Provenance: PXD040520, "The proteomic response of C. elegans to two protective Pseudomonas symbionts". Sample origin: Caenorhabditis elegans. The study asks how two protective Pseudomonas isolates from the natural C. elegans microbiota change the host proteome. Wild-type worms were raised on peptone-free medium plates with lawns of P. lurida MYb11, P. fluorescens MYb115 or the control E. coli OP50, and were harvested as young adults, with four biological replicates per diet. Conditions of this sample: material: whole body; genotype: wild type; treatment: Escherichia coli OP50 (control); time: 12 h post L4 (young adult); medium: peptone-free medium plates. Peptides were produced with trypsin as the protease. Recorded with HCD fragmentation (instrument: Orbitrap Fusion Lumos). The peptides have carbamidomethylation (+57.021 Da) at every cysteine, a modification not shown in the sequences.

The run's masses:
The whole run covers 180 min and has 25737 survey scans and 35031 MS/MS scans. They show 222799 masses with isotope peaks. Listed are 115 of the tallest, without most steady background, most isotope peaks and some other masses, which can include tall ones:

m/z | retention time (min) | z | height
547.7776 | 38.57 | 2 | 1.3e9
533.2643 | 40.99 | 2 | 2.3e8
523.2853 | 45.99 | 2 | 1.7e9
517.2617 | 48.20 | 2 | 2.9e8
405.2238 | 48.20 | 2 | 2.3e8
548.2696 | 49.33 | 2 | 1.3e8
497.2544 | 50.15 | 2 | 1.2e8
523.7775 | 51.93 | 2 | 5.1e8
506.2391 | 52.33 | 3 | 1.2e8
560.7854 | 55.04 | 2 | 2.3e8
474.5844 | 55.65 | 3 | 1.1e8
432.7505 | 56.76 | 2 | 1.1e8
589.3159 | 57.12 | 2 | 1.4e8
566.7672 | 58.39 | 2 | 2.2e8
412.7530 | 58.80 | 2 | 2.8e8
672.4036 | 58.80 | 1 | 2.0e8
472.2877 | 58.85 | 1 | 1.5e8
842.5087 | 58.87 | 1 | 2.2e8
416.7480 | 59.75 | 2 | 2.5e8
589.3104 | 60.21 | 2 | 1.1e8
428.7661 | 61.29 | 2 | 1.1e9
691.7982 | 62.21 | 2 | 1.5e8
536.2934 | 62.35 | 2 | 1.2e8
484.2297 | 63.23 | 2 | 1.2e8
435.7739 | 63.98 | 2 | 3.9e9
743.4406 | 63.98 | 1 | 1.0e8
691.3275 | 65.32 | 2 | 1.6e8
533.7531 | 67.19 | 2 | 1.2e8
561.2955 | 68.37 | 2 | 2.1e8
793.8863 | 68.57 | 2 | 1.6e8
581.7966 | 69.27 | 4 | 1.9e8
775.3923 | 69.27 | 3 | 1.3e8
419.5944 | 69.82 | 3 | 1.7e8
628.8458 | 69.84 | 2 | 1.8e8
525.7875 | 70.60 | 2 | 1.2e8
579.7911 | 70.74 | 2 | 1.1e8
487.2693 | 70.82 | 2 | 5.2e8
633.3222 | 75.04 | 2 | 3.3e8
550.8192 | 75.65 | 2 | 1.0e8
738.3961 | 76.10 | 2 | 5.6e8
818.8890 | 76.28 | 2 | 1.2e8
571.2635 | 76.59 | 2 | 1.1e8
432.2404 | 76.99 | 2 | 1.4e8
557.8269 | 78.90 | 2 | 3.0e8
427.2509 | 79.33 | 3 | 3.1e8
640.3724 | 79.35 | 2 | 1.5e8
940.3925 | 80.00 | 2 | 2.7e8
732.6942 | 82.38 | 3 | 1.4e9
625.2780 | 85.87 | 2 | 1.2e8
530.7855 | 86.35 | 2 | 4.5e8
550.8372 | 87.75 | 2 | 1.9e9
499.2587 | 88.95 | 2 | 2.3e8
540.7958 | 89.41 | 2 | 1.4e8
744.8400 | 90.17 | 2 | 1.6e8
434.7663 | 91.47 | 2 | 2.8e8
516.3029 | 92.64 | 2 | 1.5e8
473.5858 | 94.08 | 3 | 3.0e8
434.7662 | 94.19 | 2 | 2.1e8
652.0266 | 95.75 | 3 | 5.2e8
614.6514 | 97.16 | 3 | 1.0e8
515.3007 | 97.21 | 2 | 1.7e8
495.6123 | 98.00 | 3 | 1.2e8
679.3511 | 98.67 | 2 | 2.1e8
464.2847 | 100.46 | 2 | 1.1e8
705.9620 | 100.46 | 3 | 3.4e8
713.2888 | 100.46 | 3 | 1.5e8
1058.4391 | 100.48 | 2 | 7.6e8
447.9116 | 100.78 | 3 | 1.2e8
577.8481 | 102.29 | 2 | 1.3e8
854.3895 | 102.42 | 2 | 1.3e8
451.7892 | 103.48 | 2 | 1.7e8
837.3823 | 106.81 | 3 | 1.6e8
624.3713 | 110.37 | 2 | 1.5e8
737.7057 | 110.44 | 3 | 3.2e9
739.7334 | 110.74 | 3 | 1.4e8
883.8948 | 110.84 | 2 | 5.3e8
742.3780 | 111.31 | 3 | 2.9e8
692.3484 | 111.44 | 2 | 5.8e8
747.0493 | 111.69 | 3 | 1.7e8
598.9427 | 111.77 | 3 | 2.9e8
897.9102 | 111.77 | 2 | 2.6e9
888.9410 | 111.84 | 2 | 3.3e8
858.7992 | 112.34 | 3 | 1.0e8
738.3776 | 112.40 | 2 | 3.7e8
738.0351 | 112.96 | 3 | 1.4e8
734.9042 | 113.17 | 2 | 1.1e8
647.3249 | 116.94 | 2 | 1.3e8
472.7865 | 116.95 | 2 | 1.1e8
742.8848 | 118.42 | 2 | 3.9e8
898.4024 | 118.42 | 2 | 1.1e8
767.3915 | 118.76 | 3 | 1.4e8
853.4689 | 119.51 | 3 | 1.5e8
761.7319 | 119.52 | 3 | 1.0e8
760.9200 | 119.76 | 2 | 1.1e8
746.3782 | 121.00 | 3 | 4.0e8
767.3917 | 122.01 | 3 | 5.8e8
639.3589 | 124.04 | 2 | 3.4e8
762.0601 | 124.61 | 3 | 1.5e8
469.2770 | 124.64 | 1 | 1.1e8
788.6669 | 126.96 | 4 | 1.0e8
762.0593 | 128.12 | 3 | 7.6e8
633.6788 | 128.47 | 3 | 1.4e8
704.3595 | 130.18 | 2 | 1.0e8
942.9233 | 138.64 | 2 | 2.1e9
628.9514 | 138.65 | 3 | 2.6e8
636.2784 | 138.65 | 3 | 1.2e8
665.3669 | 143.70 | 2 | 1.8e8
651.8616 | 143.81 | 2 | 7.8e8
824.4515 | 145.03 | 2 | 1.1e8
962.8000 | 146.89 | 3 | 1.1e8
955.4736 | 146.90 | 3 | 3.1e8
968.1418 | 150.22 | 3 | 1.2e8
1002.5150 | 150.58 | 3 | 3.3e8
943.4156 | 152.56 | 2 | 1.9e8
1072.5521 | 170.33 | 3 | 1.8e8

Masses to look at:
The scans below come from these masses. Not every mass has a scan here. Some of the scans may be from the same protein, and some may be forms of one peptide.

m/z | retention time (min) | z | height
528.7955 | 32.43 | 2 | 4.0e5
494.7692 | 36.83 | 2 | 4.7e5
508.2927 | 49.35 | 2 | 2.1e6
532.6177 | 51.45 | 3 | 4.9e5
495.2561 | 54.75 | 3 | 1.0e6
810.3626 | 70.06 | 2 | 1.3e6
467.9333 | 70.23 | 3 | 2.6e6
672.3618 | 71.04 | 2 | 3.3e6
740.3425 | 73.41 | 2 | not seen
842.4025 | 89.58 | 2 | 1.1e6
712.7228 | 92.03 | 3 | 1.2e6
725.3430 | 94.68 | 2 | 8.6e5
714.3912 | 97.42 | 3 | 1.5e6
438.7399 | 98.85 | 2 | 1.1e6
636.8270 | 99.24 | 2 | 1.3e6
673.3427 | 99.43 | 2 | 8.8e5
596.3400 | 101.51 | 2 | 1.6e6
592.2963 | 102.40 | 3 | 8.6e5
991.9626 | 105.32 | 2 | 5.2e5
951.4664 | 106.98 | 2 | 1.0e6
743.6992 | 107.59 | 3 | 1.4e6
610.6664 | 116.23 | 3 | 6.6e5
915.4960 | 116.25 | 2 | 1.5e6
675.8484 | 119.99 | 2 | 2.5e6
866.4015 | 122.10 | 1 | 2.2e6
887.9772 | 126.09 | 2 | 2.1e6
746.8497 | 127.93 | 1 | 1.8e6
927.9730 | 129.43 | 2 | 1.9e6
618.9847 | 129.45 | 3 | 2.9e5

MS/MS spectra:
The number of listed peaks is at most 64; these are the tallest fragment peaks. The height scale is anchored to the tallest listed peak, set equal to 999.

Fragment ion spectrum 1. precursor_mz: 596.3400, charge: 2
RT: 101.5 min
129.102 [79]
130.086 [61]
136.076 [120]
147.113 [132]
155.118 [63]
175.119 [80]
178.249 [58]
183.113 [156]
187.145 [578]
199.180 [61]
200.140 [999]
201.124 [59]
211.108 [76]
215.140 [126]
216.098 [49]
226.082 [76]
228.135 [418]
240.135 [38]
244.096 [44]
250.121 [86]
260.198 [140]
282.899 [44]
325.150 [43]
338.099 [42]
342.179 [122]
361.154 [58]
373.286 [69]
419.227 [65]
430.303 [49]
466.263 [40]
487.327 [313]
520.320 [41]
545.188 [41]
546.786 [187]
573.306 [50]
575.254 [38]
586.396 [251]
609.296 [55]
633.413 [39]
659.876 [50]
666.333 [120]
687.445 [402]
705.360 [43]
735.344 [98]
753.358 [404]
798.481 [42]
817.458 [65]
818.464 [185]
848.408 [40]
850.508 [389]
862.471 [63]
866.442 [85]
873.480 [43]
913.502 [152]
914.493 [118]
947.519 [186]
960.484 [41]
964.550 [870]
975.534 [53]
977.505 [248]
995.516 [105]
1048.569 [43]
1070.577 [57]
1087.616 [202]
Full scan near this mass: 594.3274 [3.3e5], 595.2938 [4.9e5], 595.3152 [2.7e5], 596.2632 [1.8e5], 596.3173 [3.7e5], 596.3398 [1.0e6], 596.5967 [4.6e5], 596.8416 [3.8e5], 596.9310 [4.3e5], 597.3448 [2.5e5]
Annotation: 200.14 a2, 964.55 y9, 228.14 b2, 687.45 y7, 850.51 y8, 487.33 y5, 586.40 y6, 947.52 y9-NH3, 183.11 internal TV-H2O, 260.20 y2, 147.11 y1, 342.18 b3, 136.08 imm. Y, 129.10 y1-H2O, 211.11 b2-NH3, 373.29 y3, 130.09 y1-NH3, 201.12 internal TV, 430.30 y4, 325.15 b3-NH3, 705.36 b6
Match: NLNYTVGGLIK
Certainty: high, 99%

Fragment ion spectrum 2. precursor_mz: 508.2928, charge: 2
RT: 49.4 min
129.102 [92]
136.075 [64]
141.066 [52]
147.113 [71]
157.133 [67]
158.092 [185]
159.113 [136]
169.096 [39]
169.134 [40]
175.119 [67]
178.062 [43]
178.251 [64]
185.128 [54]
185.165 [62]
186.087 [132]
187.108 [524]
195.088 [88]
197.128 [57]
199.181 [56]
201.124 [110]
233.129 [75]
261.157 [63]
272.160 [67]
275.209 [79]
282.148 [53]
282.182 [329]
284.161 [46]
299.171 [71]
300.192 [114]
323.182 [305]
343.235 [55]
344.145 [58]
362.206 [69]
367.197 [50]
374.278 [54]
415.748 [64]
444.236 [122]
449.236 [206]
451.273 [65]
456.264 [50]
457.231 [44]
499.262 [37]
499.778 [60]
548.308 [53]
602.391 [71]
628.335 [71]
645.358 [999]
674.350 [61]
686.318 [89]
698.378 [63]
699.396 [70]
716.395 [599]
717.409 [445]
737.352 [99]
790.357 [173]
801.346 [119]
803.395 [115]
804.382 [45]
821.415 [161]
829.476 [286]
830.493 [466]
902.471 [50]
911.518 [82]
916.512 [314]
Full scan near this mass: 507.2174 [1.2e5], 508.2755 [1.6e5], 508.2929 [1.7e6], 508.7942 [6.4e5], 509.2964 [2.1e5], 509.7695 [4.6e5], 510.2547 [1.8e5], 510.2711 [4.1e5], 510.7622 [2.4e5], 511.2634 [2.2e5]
Annotation: 645.36 y6, 716.40 y7, 187.11 b2, 282.18 b3-H2O, 916.51 y9, 323.18 y6++, 829.48 y8, 449.24 y4, 159.11 a2, 300.19 b3, 201.12 internal SI, 129.10 y1-H2O, 628.34 y6-NH3, 147.11 y1, 362.21 y3, 272.16 internal SIA, 157.13 internal IA-CO, 698.38 y7-H2O, 261.16 y2, 499.78 precursor-NH3++, 197.13 internal PV, 185.13 internal IA, 548.31 y5, 284.16 internal PVS, 169.13 internal PV-CO, 169.10 b2-H2O
Match: VSIAPVSTNK
Certainty: high, 99%

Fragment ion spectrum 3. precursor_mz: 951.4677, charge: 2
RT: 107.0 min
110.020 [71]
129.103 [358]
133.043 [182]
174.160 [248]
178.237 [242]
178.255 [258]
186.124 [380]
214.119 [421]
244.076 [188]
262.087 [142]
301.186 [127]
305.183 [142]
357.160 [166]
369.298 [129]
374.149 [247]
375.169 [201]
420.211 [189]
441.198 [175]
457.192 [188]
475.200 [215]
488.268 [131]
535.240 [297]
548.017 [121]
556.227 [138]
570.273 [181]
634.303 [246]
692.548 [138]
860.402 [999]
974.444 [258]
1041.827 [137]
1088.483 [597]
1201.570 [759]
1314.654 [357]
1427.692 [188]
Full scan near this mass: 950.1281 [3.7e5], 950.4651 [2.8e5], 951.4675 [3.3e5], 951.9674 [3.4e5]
Annotation: 860.40 y8, 1201.57 y11, 1088.48 y10, 214.12 b2, 186.12 a2, 129.10 y1-H2O, 1314.65 y12, 535.24 y5, 974.44 y9, 374.15 b3, 634.30 y6, 475.20 b4, 375.17 internal CTL, 420.21 y4, 244.08 internal CT-H2O, 457.19 b4-H2O, 133.04 imm. C(cam), 570.27 b5-H2O, 441.20 internal PEVD, 357.16 internal CTL-H2O, 305.18 y3, 262.09 internal CT, 556.23 internal PEVDD
Match: NVCTLIINNPEVDDTGK
Certainty: high, 99%

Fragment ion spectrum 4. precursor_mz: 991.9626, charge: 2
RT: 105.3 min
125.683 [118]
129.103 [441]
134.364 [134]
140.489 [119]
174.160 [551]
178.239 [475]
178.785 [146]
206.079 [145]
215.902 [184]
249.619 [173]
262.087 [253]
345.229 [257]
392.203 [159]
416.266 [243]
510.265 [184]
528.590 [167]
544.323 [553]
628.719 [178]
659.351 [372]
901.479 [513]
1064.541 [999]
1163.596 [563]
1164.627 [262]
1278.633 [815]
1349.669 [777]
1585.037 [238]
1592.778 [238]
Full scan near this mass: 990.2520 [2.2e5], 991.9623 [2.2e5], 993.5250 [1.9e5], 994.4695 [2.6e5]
Annotation: 1064.54 y9, 1278.63 y11, 1349.67 y12, 1163.60 y10, 544.32 y5, 901.48 y8, 659.35 y6, 345.23 y3, 262.09 internal M(+15.99)N, 416.27 y4, 1592.78 y14
Match: IEM(+15.99)NEADVYEIDQAGLR via the M+1 peak
Certainty: high, 99%

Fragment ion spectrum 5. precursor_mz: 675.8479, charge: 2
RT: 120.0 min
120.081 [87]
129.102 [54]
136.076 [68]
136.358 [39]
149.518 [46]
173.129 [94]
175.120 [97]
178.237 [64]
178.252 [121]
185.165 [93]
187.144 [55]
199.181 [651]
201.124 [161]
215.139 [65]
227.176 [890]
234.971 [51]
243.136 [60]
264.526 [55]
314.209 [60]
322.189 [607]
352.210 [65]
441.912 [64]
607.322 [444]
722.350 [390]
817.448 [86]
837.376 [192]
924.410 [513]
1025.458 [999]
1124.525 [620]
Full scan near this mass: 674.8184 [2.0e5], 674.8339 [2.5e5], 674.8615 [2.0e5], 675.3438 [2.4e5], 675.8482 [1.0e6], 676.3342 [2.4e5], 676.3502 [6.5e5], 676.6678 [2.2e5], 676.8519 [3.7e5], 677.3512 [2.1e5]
Annotation: 1025.46 y9, 227.18 b2, 199.18 a2, 1124.53 y10, 322.19 y2, 924.41 y8, 607.32 y5, 722.35 y6, 837.38 y7, 201.12 internal VT, 175.12 y1, 173.13 internal VT-CO, 120.08 imm. F, 314.21 internal LVT
Match: LLVTSDN(+0.98)GLDFR
Certainty: high, 99%

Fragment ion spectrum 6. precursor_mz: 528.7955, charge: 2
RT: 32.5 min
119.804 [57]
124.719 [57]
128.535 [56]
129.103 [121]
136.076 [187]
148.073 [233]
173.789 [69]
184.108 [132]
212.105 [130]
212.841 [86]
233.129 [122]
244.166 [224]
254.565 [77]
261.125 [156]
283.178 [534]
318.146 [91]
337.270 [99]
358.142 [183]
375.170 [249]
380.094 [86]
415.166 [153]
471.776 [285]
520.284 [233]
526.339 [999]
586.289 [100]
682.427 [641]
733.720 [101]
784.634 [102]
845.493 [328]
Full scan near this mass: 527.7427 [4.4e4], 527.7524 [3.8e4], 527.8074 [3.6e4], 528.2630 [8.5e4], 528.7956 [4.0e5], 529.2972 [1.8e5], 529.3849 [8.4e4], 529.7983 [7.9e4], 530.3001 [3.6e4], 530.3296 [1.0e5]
Annotation: 526.34 y5, 682.43 y7, 283.18 internal PGK, 845.49 y8, 471.78 y9++, 375.17 b3, 520.28 precursor-NH3++, 244.17 y2, 136.08 imm. Y, 358.14 b3-NH3, 261.13 internal PY, 415.17 b4-NH3, 184.11 a2, 212.11 b2, 233.13 internal PY-CO, 129.10 y1-H2O, 318.15 internal PYG
Match: NPYGVPGKPK
Certainty: high, 99%

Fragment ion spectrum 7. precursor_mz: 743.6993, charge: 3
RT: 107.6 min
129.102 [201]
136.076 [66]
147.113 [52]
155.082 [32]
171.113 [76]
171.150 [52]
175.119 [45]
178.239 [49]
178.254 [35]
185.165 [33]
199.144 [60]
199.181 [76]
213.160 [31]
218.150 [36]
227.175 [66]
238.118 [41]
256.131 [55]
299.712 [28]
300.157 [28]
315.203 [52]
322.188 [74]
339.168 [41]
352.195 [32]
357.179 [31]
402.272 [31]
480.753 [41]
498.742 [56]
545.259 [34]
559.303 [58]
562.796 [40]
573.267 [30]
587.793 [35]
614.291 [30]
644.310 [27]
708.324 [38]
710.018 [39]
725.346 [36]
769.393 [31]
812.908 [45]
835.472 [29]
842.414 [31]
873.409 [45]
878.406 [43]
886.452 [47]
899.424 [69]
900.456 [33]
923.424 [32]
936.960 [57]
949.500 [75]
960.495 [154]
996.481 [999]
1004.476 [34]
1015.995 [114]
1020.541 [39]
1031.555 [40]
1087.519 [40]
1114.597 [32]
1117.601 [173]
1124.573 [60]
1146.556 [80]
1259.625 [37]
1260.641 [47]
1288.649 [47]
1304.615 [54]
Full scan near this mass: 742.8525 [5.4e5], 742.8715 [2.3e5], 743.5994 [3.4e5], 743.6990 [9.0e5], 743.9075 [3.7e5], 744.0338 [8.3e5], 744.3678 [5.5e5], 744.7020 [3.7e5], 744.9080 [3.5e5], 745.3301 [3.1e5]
Annotation: 996.48 y8, 1016.00 y18++, 171.11 a2, 322.19 y2, 899.42 y7, 136.08 imm. Y, 1124.57 y9, 936.96 y16++, 498.74 y8++, 256.13 b3, 886.45 y15++, 812.91 y14++, 175.12 y1, 878.41 b9, 238.12 b3-H2O, 339.17 b4-H2O, 562.80 y9++, 1087.52 b11-H2O, 710.02 y19+++, 725.35 y12-NH3++, 155.08 internal PG, 769.39 y13++, 842.41 y6, 357.18 b4, 614.29 y4
Match: TPGTTFSADNLKPGVEYEFR
Certainty: high, 99%

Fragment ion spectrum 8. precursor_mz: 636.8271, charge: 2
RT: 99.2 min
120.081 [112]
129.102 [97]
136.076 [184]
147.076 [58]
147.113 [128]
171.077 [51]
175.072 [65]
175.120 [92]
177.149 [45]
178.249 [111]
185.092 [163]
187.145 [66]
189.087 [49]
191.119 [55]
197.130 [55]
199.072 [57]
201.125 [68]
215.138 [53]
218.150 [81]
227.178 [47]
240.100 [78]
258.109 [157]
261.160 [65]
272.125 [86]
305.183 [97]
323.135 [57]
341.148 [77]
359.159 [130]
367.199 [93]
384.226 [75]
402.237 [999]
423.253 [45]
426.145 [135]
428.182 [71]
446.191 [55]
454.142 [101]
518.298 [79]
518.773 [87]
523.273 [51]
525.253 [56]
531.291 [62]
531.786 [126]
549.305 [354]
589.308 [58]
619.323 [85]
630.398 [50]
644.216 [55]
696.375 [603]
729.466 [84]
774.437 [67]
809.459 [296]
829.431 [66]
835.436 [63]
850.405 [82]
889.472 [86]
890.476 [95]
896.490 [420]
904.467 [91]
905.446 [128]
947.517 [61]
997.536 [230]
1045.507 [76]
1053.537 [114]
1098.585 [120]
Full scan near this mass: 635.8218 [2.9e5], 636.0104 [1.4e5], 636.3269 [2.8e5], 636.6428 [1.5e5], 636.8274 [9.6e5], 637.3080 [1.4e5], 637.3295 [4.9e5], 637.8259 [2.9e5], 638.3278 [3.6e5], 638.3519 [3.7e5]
Annotation: 402.24 y4, 696.38 y6, 896.49 y8, 549.31 y5, 809.46 y7, 997.54 y9, 185.09 internal PS, 258.11 b3-H2O, 359.16 b4-H2O, 147.11 y1, 1098.59 y10, 120.08 imm. F, 305.18 y3, 129.10 y1-H2O, 218.15 y2, 384.23 y4-H2O, 201.13 y2-NH3, 175.07 b2, 261.16 internal IF, 531.29 y5-H2O, 147.08 a2, 446.19 b5-H2O, 171.08 internal ST-H2O, 189.09 internal ST
Match: SSTTSIFFPSAK
Certainty: high, 99%

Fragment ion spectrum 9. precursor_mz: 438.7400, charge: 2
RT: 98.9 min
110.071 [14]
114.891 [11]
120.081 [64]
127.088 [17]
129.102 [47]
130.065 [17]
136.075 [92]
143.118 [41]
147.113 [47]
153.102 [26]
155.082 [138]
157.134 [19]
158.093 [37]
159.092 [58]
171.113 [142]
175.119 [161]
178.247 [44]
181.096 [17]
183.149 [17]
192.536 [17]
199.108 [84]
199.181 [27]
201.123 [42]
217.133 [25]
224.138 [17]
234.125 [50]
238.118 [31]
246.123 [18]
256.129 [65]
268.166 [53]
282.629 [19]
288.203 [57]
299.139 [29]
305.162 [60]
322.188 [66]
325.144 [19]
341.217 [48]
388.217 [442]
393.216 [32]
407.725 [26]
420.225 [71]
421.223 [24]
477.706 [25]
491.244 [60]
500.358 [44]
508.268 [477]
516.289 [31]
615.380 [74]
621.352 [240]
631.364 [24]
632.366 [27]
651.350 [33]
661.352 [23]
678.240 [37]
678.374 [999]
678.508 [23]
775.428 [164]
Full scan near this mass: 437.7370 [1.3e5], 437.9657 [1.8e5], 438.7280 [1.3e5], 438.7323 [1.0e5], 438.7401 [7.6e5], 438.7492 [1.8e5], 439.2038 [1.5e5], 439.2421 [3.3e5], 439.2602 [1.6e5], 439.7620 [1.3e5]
Annotation: 678.37 y5, 508.27 y3, 388.22 y6++, 621.35 y4, 775.43 y6, 175.12 y1, 171.11 a2, 155.08 internal PG, 199.11 b2, 322.19 y2, 256.13 b3, 120.08 imm. F, 491.24 y3-NH3, 305.16 y2-NH3, 159.09 imm. W, 268.17 internal PGI, 158.09 y1-NH3, 238.12 b3-H2O, 661.35 y5-NH3, 181.10 b2-H2O, 127.09 internal PG-CO
Match: TPGIWFR
Certainty: high, 99%

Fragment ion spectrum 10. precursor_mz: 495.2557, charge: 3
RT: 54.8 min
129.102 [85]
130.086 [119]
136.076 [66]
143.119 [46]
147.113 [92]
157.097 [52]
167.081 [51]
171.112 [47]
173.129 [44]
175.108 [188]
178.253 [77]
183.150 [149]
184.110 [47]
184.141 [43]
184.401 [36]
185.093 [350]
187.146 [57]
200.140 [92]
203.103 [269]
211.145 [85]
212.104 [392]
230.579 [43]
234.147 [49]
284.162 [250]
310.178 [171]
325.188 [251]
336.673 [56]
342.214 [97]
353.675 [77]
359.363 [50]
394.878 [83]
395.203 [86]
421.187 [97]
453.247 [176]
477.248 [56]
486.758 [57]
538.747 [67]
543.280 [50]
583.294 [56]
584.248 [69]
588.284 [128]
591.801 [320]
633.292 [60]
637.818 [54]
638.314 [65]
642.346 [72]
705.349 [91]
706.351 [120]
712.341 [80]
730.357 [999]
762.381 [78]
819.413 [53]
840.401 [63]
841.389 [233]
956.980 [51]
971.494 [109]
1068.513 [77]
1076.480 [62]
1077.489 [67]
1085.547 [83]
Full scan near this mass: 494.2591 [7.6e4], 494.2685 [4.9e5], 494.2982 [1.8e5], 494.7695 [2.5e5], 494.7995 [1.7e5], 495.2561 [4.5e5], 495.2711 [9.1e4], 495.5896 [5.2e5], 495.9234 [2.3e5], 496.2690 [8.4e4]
Annotation: 730.36 y6, 212.10 internal PN, 185.09 b2-H2O, 591.80 y10++, 203.10 b2, 325.19 internal PNL, 284.16 b3-H2O, 841.39 y7-NH3, 175.11 a2, 453.25 internal PNLQ, 310.18 y2, 130.09 y1-NH3, 971.49 y8, 421.19 internal PGHE, 147.11 y1, 129.10 y1-H2O, 1085.55 y9, 712.34 y6-H2O, 1068.51 y9-NH3, 584.25 internal PGHEY, 136.08 imm. Y, 840.40 y7-H2O, 633.29 y5, 477.25 y8-H2O++, 583.29 y10-NH3++, 543.28 y9++, 184.11 internal PN-CO
Match: TTVPNLQPGHEYK
Certainty: high, 99%

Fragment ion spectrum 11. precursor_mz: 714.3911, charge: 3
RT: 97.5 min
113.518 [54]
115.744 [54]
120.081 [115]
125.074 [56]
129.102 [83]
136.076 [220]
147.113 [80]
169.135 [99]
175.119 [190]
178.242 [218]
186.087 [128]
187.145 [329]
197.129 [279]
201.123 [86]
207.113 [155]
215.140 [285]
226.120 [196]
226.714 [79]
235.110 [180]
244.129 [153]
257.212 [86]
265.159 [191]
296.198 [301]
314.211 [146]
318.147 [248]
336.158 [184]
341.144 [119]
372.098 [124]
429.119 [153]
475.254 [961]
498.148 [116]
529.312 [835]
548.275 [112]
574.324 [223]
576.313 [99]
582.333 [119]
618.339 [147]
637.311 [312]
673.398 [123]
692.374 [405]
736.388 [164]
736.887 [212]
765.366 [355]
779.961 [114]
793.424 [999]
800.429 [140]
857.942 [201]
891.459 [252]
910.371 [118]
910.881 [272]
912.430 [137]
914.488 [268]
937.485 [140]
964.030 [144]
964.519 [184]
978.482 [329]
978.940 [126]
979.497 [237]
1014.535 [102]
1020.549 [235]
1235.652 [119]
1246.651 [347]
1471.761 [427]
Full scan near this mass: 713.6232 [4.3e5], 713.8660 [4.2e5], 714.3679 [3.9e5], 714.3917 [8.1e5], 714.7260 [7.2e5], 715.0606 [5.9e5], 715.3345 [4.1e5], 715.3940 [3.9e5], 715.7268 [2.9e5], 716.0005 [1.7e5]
Annotation: 793.42 y7, 475.25 internal ITYP, 529.31 y5, 1471.76 y14, 692.37 y6, 1246.65 y11, 187.15 a2, 296.20 b3-H2O, 215.14 b2, 197.13 b2-H2O, 914.49 y17++, 1020.55 y9, 136.08 imm. Y, 736.89 y14++ 13C, 857.94 y16++, 226.12 internal PGA, 265.16 y5++, 175.12 y1, 736.39 y14++, 244.13 internal DK, 618.34 b12++, 314.21 b3, 964.03 y18++, 800.43 y15++, 1235.65 b12, 341.14 internal PEN, 1014.54 y19++, 201.12 internal TV
Match: ITVIDKPGAPENITYPAVSR
Certainty: high, 99%

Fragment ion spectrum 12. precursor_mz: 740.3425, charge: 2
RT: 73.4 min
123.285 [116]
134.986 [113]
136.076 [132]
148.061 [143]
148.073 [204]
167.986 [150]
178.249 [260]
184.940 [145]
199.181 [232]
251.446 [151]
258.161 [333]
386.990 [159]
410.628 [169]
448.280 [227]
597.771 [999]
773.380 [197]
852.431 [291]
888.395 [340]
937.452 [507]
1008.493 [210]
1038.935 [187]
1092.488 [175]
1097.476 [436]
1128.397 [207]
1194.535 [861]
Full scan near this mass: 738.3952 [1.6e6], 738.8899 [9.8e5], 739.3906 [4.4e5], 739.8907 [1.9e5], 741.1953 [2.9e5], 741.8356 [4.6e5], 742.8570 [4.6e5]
Annotation: 597.77 y11++, 1194.54 y11, 937.45 y9, 1097.48 y10, 258.16 a2, 448.28 y4
Match: WVPCGETSDTSLK
Certainty: fairly high, 90%

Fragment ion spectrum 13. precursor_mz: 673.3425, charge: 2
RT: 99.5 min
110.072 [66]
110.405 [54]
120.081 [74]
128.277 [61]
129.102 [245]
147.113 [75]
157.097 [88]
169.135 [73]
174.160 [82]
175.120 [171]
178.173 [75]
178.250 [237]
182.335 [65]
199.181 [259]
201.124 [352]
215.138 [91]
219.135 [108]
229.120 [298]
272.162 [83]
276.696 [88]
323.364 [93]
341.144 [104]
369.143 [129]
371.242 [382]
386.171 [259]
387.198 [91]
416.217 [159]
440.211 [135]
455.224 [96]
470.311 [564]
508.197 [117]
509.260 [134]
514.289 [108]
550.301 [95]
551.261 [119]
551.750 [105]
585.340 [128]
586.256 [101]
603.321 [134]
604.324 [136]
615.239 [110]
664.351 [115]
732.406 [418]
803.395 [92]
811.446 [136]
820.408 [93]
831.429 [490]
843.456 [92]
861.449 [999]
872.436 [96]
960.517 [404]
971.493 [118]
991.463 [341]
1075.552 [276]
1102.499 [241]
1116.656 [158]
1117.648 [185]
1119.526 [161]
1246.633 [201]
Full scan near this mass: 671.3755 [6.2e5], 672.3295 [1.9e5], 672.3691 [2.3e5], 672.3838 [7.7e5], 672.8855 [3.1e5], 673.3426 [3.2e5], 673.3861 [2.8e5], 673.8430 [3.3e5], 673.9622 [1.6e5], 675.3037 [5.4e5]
Annotation: 861.45 y7, 470.31 y4, 732.41 y6, 960.52 y8, 371.24 y3, 1075.55 y9, 386.17 b4, 129.10 a2, 175.12 y1, 369.14 b4-NH3, 585.34 y5, 157.10 b2, 120.08 imm. F
Match: VGNDVEFDVPVR
Certainty: high, 99%

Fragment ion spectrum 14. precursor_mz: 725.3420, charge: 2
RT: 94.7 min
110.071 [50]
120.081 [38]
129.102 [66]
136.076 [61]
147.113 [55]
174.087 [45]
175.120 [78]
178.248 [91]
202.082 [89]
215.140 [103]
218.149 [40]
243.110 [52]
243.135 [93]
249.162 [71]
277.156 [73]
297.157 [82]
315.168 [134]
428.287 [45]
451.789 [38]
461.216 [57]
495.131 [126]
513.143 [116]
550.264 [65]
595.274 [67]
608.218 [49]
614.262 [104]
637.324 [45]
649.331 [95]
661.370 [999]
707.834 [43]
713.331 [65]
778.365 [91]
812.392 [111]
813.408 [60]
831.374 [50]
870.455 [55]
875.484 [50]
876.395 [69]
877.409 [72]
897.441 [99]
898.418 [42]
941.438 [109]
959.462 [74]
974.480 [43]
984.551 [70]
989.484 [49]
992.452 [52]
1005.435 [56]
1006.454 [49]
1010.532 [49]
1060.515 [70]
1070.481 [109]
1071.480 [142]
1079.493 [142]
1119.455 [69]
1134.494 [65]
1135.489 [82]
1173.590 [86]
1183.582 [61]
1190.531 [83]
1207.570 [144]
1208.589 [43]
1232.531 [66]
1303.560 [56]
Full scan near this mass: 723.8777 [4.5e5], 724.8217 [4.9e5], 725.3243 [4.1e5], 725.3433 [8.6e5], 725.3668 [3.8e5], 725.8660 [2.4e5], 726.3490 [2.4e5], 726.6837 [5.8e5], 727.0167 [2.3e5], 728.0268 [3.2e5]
Annotation: 1207.57 y10, 1079.49 y9, 215.14 a2, 649.33 y5, 243.14 b2, 778.37 y6, 1190.53 y10-NH3, 595.27 y10-H2O++, 129.10 y1-H2O, 1303.56 b11, 147.11 y1, 992.45 y8
Match: IEQSDVEEELMK
Certainty: high, 99%

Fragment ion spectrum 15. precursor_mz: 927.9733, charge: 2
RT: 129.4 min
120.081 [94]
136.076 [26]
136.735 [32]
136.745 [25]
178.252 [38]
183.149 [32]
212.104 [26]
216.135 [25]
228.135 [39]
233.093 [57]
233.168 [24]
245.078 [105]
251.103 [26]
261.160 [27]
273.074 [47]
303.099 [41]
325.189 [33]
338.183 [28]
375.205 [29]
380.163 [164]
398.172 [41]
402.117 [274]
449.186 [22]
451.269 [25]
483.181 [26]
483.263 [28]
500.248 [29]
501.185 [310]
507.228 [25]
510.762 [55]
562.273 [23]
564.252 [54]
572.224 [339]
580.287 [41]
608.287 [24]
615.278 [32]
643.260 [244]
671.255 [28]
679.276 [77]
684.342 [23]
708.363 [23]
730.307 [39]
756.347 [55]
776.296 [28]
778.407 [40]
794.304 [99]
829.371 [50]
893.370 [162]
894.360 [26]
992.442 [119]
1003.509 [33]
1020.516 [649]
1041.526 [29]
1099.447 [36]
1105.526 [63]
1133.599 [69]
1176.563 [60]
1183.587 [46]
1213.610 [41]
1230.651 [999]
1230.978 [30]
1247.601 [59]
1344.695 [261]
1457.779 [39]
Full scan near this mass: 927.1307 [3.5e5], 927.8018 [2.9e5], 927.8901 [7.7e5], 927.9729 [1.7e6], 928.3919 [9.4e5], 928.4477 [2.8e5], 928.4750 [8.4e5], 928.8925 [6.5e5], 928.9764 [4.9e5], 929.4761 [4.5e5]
Annotation: 1230.65 y10, 1020.52 y8, 1344.70 y11, 380.16 b3-H2O, 120.08 imm. F, 1133.60 y9, 233.09 b2-H2O, 510.76 y8++, 398.17 b3, 1457.78 y12, 228.14 internal LN, 325.19 internal LNP, 375.21 internal FLN, 338.18 y2, 261.16 internal FL, 136.08 imm. Y, 212.10 internal NP, 251.10 b2, 451.27 y3, 233.17 internal FL-CO, 708.36 y5
Match: YSFLNPLPNTQEIYR
Certainty: high, 99%

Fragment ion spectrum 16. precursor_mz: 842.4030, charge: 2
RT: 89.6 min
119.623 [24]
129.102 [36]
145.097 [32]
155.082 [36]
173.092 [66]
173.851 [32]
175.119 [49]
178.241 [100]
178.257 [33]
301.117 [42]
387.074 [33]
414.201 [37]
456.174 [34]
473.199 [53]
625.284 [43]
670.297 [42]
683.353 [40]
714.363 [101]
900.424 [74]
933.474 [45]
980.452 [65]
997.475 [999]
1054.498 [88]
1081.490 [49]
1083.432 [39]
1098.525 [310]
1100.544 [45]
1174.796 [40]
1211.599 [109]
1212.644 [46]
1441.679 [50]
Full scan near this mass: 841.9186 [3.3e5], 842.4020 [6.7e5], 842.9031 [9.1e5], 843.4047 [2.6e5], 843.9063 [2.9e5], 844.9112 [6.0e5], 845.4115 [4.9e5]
Annotation: 997.48 y8, 1098.53 y9, 1211.60 y10, 714.36 y5, 900.42 y7, 173.09 b2, 980.45 y8-NH3, 473.20 b5, 1081.49 y9-NH3, 175.12 y1, 301.12 internal ADN, 414.20 internal ADNL, 155.08 b2-H2O, 456.17 b5-NH3, 145.10 a2
Match: ATADNLTPGETYQFR
Certainty: high, 99%

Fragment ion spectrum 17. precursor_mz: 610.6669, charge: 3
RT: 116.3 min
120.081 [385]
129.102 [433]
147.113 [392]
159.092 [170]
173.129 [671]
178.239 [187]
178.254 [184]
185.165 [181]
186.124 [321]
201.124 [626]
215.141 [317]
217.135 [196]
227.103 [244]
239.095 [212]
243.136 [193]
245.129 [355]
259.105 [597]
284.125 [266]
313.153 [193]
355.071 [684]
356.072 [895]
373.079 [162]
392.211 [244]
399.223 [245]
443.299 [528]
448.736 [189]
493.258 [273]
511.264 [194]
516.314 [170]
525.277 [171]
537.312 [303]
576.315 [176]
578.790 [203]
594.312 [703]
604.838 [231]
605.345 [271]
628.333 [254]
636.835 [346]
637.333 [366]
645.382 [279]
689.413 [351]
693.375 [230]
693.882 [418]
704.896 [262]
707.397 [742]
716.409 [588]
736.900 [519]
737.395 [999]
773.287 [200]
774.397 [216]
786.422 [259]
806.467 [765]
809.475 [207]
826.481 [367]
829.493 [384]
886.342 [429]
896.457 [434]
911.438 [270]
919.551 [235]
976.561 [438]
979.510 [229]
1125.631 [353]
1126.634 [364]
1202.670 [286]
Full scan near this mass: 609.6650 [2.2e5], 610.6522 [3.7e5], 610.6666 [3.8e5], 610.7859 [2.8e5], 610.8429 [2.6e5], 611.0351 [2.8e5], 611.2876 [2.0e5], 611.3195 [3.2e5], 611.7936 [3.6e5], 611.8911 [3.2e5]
Annotation: 806.47 y8, 707.40 y7, 594.31 y6, 173.13 a2, 201.12 b2, 129.10 y1-H2O, 147.11 y1, 1202.67 y12, 493.26 y5, 284.13 internal PGE, 628.33 b6, 399.22 internal GEIV, 392.21 y4, 919.55 y9
Match: TVVDVNPGEIVITTTGSK
Certainty: high, 99%

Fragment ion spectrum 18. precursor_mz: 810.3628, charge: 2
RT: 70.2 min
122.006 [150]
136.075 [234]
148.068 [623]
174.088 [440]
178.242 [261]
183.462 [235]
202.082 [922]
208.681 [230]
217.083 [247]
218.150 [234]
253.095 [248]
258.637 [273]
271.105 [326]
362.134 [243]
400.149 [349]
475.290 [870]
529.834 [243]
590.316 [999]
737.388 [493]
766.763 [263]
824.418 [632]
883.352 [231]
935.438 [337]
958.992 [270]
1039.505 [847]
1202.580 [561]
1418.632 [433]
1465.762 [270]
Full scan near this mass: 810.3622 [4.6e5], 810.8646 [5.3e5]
Annotation: 590.32 y6, 202.08 b2, 475.29 y5, 1039.51 y10, 824.42 y8, 1202.58 y11, 737.39 y7, 174.09 a2, 1418.63 y13, 400.15 b4-H2O, 935.44 y9-NH3, 271.11 b3-H2O, 217.08 internal SE, 136.08 imm. Y, 218.15 y2, 883.35 b8
Match: NSSEYSQSFN(+0.98)GSIAK
Certainty: high, 99%

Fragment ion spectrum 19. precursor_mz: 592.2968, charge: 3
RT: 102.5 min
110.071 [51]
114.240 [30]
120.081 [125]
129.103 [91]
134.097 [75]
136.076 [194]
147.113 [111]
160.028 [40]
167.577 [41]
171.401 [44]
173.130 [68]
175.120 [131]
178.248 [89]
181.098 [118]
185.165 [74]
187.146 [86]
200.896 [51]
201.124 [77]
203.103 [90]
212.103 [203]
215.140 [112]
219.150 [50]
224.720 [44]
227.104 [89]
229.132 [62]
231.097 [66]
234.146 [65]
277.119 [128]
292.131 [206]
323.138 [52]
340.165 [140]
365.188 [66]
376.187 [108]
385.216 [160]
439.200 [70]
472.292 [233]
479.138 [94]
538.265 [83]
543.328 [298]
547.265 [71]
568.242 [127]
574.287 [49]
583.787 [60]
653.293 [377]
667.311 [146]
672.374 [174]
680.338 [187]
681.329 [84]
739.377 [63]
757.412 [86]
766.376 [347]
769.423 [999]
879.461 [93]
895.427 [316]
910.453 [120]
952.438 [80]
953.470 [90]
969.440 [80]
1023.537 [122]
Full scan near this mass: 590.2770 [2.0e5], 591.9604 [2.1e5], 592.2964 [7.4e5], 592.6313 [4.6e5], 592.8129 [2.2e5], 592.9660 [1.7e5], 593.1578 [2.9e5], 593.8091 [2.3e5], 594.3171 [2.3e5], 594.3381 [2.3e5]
Annotation: 769.42 y7, 543.33 y5, 472.29 y4, 292.13 b2, 136.08 imm. Y, 672.37 y6, 385.22 y7++, 667.31 b5, 340.17 internal PNQ, 175.12 y1, 568.24 b4, 120.08 imm. F, 376.19 internal FEV, 439.20 b3
Match: YQFEVPNQPEAPTVR
Certainty: high, 99%

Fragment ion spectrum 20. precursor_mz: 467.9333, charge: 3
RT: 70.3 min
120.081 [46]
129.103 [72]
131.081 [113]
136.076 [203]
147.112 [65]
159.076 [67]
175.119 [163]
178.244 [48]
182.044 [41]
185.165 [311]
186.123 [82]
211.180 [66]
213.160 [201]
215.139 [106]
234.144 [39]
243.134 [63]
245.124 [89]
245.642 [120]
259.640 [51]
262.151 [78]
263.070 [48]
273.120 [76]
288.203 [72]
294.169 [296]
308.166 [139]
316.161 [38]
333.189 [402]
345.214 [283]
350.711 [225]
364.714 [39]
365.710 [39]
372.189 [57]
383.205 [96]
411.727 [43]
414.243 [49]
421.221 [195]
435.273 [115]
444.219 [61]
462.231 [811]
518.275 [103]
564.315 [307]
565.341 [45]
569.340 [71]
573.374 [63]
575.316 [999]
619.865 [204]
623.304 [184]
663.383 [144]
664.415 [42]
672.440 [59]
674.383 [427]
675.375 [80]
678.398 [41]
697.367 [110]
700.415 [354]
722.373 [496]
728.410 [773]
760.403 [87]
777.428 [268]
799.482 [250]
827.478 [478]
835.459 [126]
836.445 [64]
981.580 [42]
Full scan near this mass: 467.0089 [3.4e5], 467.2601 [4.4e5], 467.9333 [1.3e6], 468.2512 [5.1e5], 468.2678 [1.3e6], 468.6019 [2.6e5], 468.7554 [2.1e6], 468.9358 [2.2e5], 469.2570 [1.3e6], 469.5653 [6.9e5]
Annotation: 575.32 y5, 462.23 y4, 728.41 b6, 827.48 b7, 674.38 y6, 333.19 y3, 700.42 a6, 185.17 internal IV-CO, 799.48 a7, 619.87 y11++, 136.08 imm. Y, 213.16 internal IV, 421.22 b3, 175.12 y1, 308.17 b5++, 131.08 internal AS-CO, 215.14 internal LE-CO, 518.28 b4, 245.12 y2-NH3, 262.15 y2, 569.34 y10++, 159.08 internal AS, 243.13 internal LE, 444.22 y4-H2O, 259.64 b4++, 414.24 b7++, 981.58 y9, 316.16 y3-NH3
Match: YTRPPIVLEASR
Certainty: high, 99%

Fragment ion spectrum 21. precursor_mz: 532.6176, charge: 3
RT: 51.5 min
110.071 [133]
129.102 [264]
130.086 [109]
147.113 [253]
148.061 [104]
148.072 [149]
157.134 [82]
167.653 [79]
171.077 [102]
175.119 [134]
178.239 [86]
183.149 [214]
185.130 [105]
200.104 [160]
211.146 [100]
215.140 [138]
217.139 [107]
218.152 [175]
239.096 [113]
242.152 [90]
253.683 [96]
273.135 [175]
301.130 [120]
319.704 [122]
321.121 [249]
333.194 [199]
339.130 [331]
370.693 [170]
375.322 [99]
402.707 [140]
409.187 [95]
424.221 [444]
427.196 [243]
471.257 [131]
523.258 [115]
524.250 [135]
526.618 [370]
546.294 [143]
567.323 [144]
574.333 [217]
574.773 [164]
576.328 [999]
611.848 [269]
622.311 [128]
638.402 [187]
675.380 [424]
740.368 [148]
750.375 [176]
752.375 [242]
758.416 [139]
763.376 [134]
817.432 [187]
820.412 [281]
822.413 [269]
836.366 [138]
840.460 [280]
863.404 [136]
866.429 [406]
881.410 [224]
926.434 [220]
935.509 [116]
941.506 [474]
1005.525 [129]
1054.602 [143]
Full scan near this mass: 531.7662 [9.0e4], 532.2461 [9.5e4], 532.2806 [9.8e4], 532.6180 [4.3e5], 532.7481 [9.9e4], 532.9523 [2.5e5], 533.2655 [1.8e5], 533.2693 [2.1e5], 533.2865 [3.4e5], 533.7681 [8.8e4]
Annotation: 576.33 y11++, 941.51 y9, 526.62 precursor-H2O+++, 840.46 y8, 611.85 y12++, 129.10 y1-H2O, 147.11 y1, 427.20 b5-H2O, 638.40 y6, 218.15 y2, 574.77 b12-H2O++, 567.32 y11-H2O++, 1054.60 y10, 524.25 b6-H2O, 110.07 imm. H, 471.26 y9++, 319.70 y6++, 130.09 y1-NH3
Match: QGTSAPLTSDHAIVAK
Certainty: high, 99%

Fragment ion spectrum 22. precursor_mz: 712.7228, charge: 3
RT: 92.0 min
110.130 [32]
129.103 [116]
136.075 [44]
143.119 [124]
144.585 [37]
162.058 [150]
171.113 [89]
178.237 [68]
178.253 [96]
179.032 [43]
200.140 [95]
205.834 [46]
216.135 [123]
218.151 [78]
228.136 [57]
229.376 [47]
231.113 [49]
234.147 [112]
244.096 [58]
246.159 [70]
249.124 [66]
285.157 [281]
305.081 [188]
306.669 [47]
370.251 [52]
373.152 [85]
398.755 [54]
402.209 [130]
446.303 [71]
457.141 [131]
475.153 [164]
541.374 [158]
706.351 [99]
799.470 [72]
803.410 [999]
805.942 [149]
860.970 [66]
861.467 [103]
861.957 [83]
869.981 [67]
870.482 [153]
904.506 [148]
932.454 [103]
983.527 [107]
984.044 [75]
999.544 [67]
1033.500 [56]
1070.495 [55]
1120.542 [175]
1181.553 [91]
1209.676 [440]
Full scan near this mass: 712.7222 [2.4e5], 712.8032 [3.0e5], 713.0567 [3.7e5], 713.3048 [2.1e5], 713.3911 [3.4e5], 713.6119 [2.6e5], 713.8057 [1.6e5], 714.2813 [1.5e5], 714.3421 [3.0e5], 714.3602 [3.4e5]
Annotation: 1209.68 y11, 285.16 b3, 541.37 y5, 870.48 y8, 805.94 y15++, 143.12 a2, 129.10 y1-H2O, 983.53 y18++, 861.47 y16-NH3++, 200.14 y2-H2O, 171.11 b2, 218.15 y2, 799.47 y7, 999.54 y9, 869.98 y16++, 860.97 y16-H2O++
Match: AVNLQGESKPLEAEEPIIAK
Certainty: high, 99%

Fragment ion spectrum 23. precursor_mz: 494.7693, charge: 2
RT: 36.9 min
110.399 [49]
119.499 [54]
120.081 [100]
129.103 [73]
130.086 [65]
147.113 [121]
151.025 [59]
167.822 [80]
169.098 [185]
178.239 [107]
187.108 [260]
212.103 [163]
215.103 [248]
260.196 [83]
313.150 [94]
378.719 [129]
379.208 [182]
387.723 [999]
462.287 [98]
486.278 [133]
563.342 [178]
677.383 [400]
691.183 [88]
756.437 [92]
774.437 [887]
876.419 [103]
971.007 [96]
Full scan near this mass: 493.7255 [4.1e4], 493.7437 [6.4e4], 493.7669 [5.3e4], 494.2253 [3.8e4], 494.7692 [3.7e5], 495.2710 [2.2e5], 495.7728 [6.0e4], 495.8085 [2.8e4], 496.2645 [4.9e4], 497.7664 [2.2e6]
Annotation: 387.72 y7++, 774.44 y7, 677.38 y6, 187.11 a2, 215.10 b2, 379.21 y7-NH3++, 563.34 y5, 212.10 internal PN, 378.72 y7-H2O++, 147.11 y1, 462.29 y4, 313.15 internal PNT, 756.44 y7-H2O, 260.20 y2, 129.10 y1-H2O, 130.09 y1-NH3
Match: VDPNTTTLK
Certainty: high, 99%

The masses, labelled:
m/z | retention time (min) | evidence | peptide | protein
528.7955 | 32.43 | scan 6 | NPYGVPGKPK | unc-22
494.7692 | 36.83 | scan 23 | VDPNTTTLK | unc-22
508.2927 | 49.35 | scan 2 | VSIAPVSTNK | unc-22
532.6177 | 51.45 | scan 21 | QGTSAPLTSDHAIVAK | unc-22
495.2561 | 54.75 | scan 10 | TTVPNLQPGHEYK | unc-22
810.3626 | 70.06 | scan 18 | NSSEYSQSFN(+0.98)GSIAK | unc-22
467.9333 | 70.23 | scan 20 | YTRPPIVLEASR | unc-22
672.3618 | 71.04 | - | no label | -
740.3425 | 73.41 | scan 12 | WVPCGETSDTSLK | unc-22
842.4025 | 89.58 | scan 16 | ATADNLTPGETYQFR | unc-22
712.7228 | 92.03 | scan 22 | AVNLQGESKPLEAEEPIIAK | unc-22
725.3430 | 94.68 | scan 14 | IEQSDVEEELMK | unc-22
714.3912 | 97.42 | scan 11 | ITVIDKPGAPENITYPAVSR | unc-22
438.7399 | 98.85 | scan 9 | TPGIWFR | unc-22
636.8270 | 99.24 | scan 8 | SSTTSIFFPSAK | unc-22
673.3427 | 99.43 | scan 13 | VGNDVEFDVPVR | unc-22
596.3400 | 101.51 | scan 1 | NLNYTVGGLIK | unc-22
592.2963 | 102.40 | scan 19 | YQFEVPNQPEAPTVR | unc-22
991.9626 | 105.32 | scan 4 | IEM(+15.99)NEADVYEIDQAGLR via the M+1 peak | unc-22
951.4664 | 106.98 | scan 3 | NVCTLIINNPEVDDTGK | unc-22
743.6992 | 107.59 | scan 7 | TPGTTFSADNLKPGVEYEFR | unc-22
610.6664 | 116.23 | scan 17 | TVVDVNPGEIVITTTGSK | unc-22
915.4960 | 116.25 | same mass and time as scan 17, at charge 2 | TVVDVNPGEIVITTTGSK | unc-22
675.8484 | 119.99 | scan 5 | LLVTSDN(+0.98)GLDFR | unc-22
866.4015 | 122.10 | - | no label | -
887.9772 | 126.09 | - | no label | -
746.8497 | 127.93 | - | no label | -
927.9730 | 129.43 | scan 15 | YSFLNPLPNTQEIYR | unc-22
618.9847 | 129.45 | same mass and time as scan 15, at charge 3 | YSFLNPLPNTQEIYR | unc-22

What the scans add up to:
- Scans 1, 2, 3, 4, 5, 6, 7, 8, 9, 10, 11, 12, 13, 14, 15, 16, 17, 18, 19, 20, 21, 22 and 23: 23 peptides of Twitchin (unc-22, Q23551). These scans cover residues 374-385, 420-434, 467-478, 815-824, 1069-1080, 1182-1198, 1221-1235, 1431-1437, 1466-1482, 1689-1698, 1943-1951, 2401-2412, 2538-2550, 3704-3716, 3736-3751, 3815-3829, 4026-4045, 4103-4122, 4202-4213, 4530-4549, 4886-4903, 5286-5296 and 5326-5340 of its 7158 residues.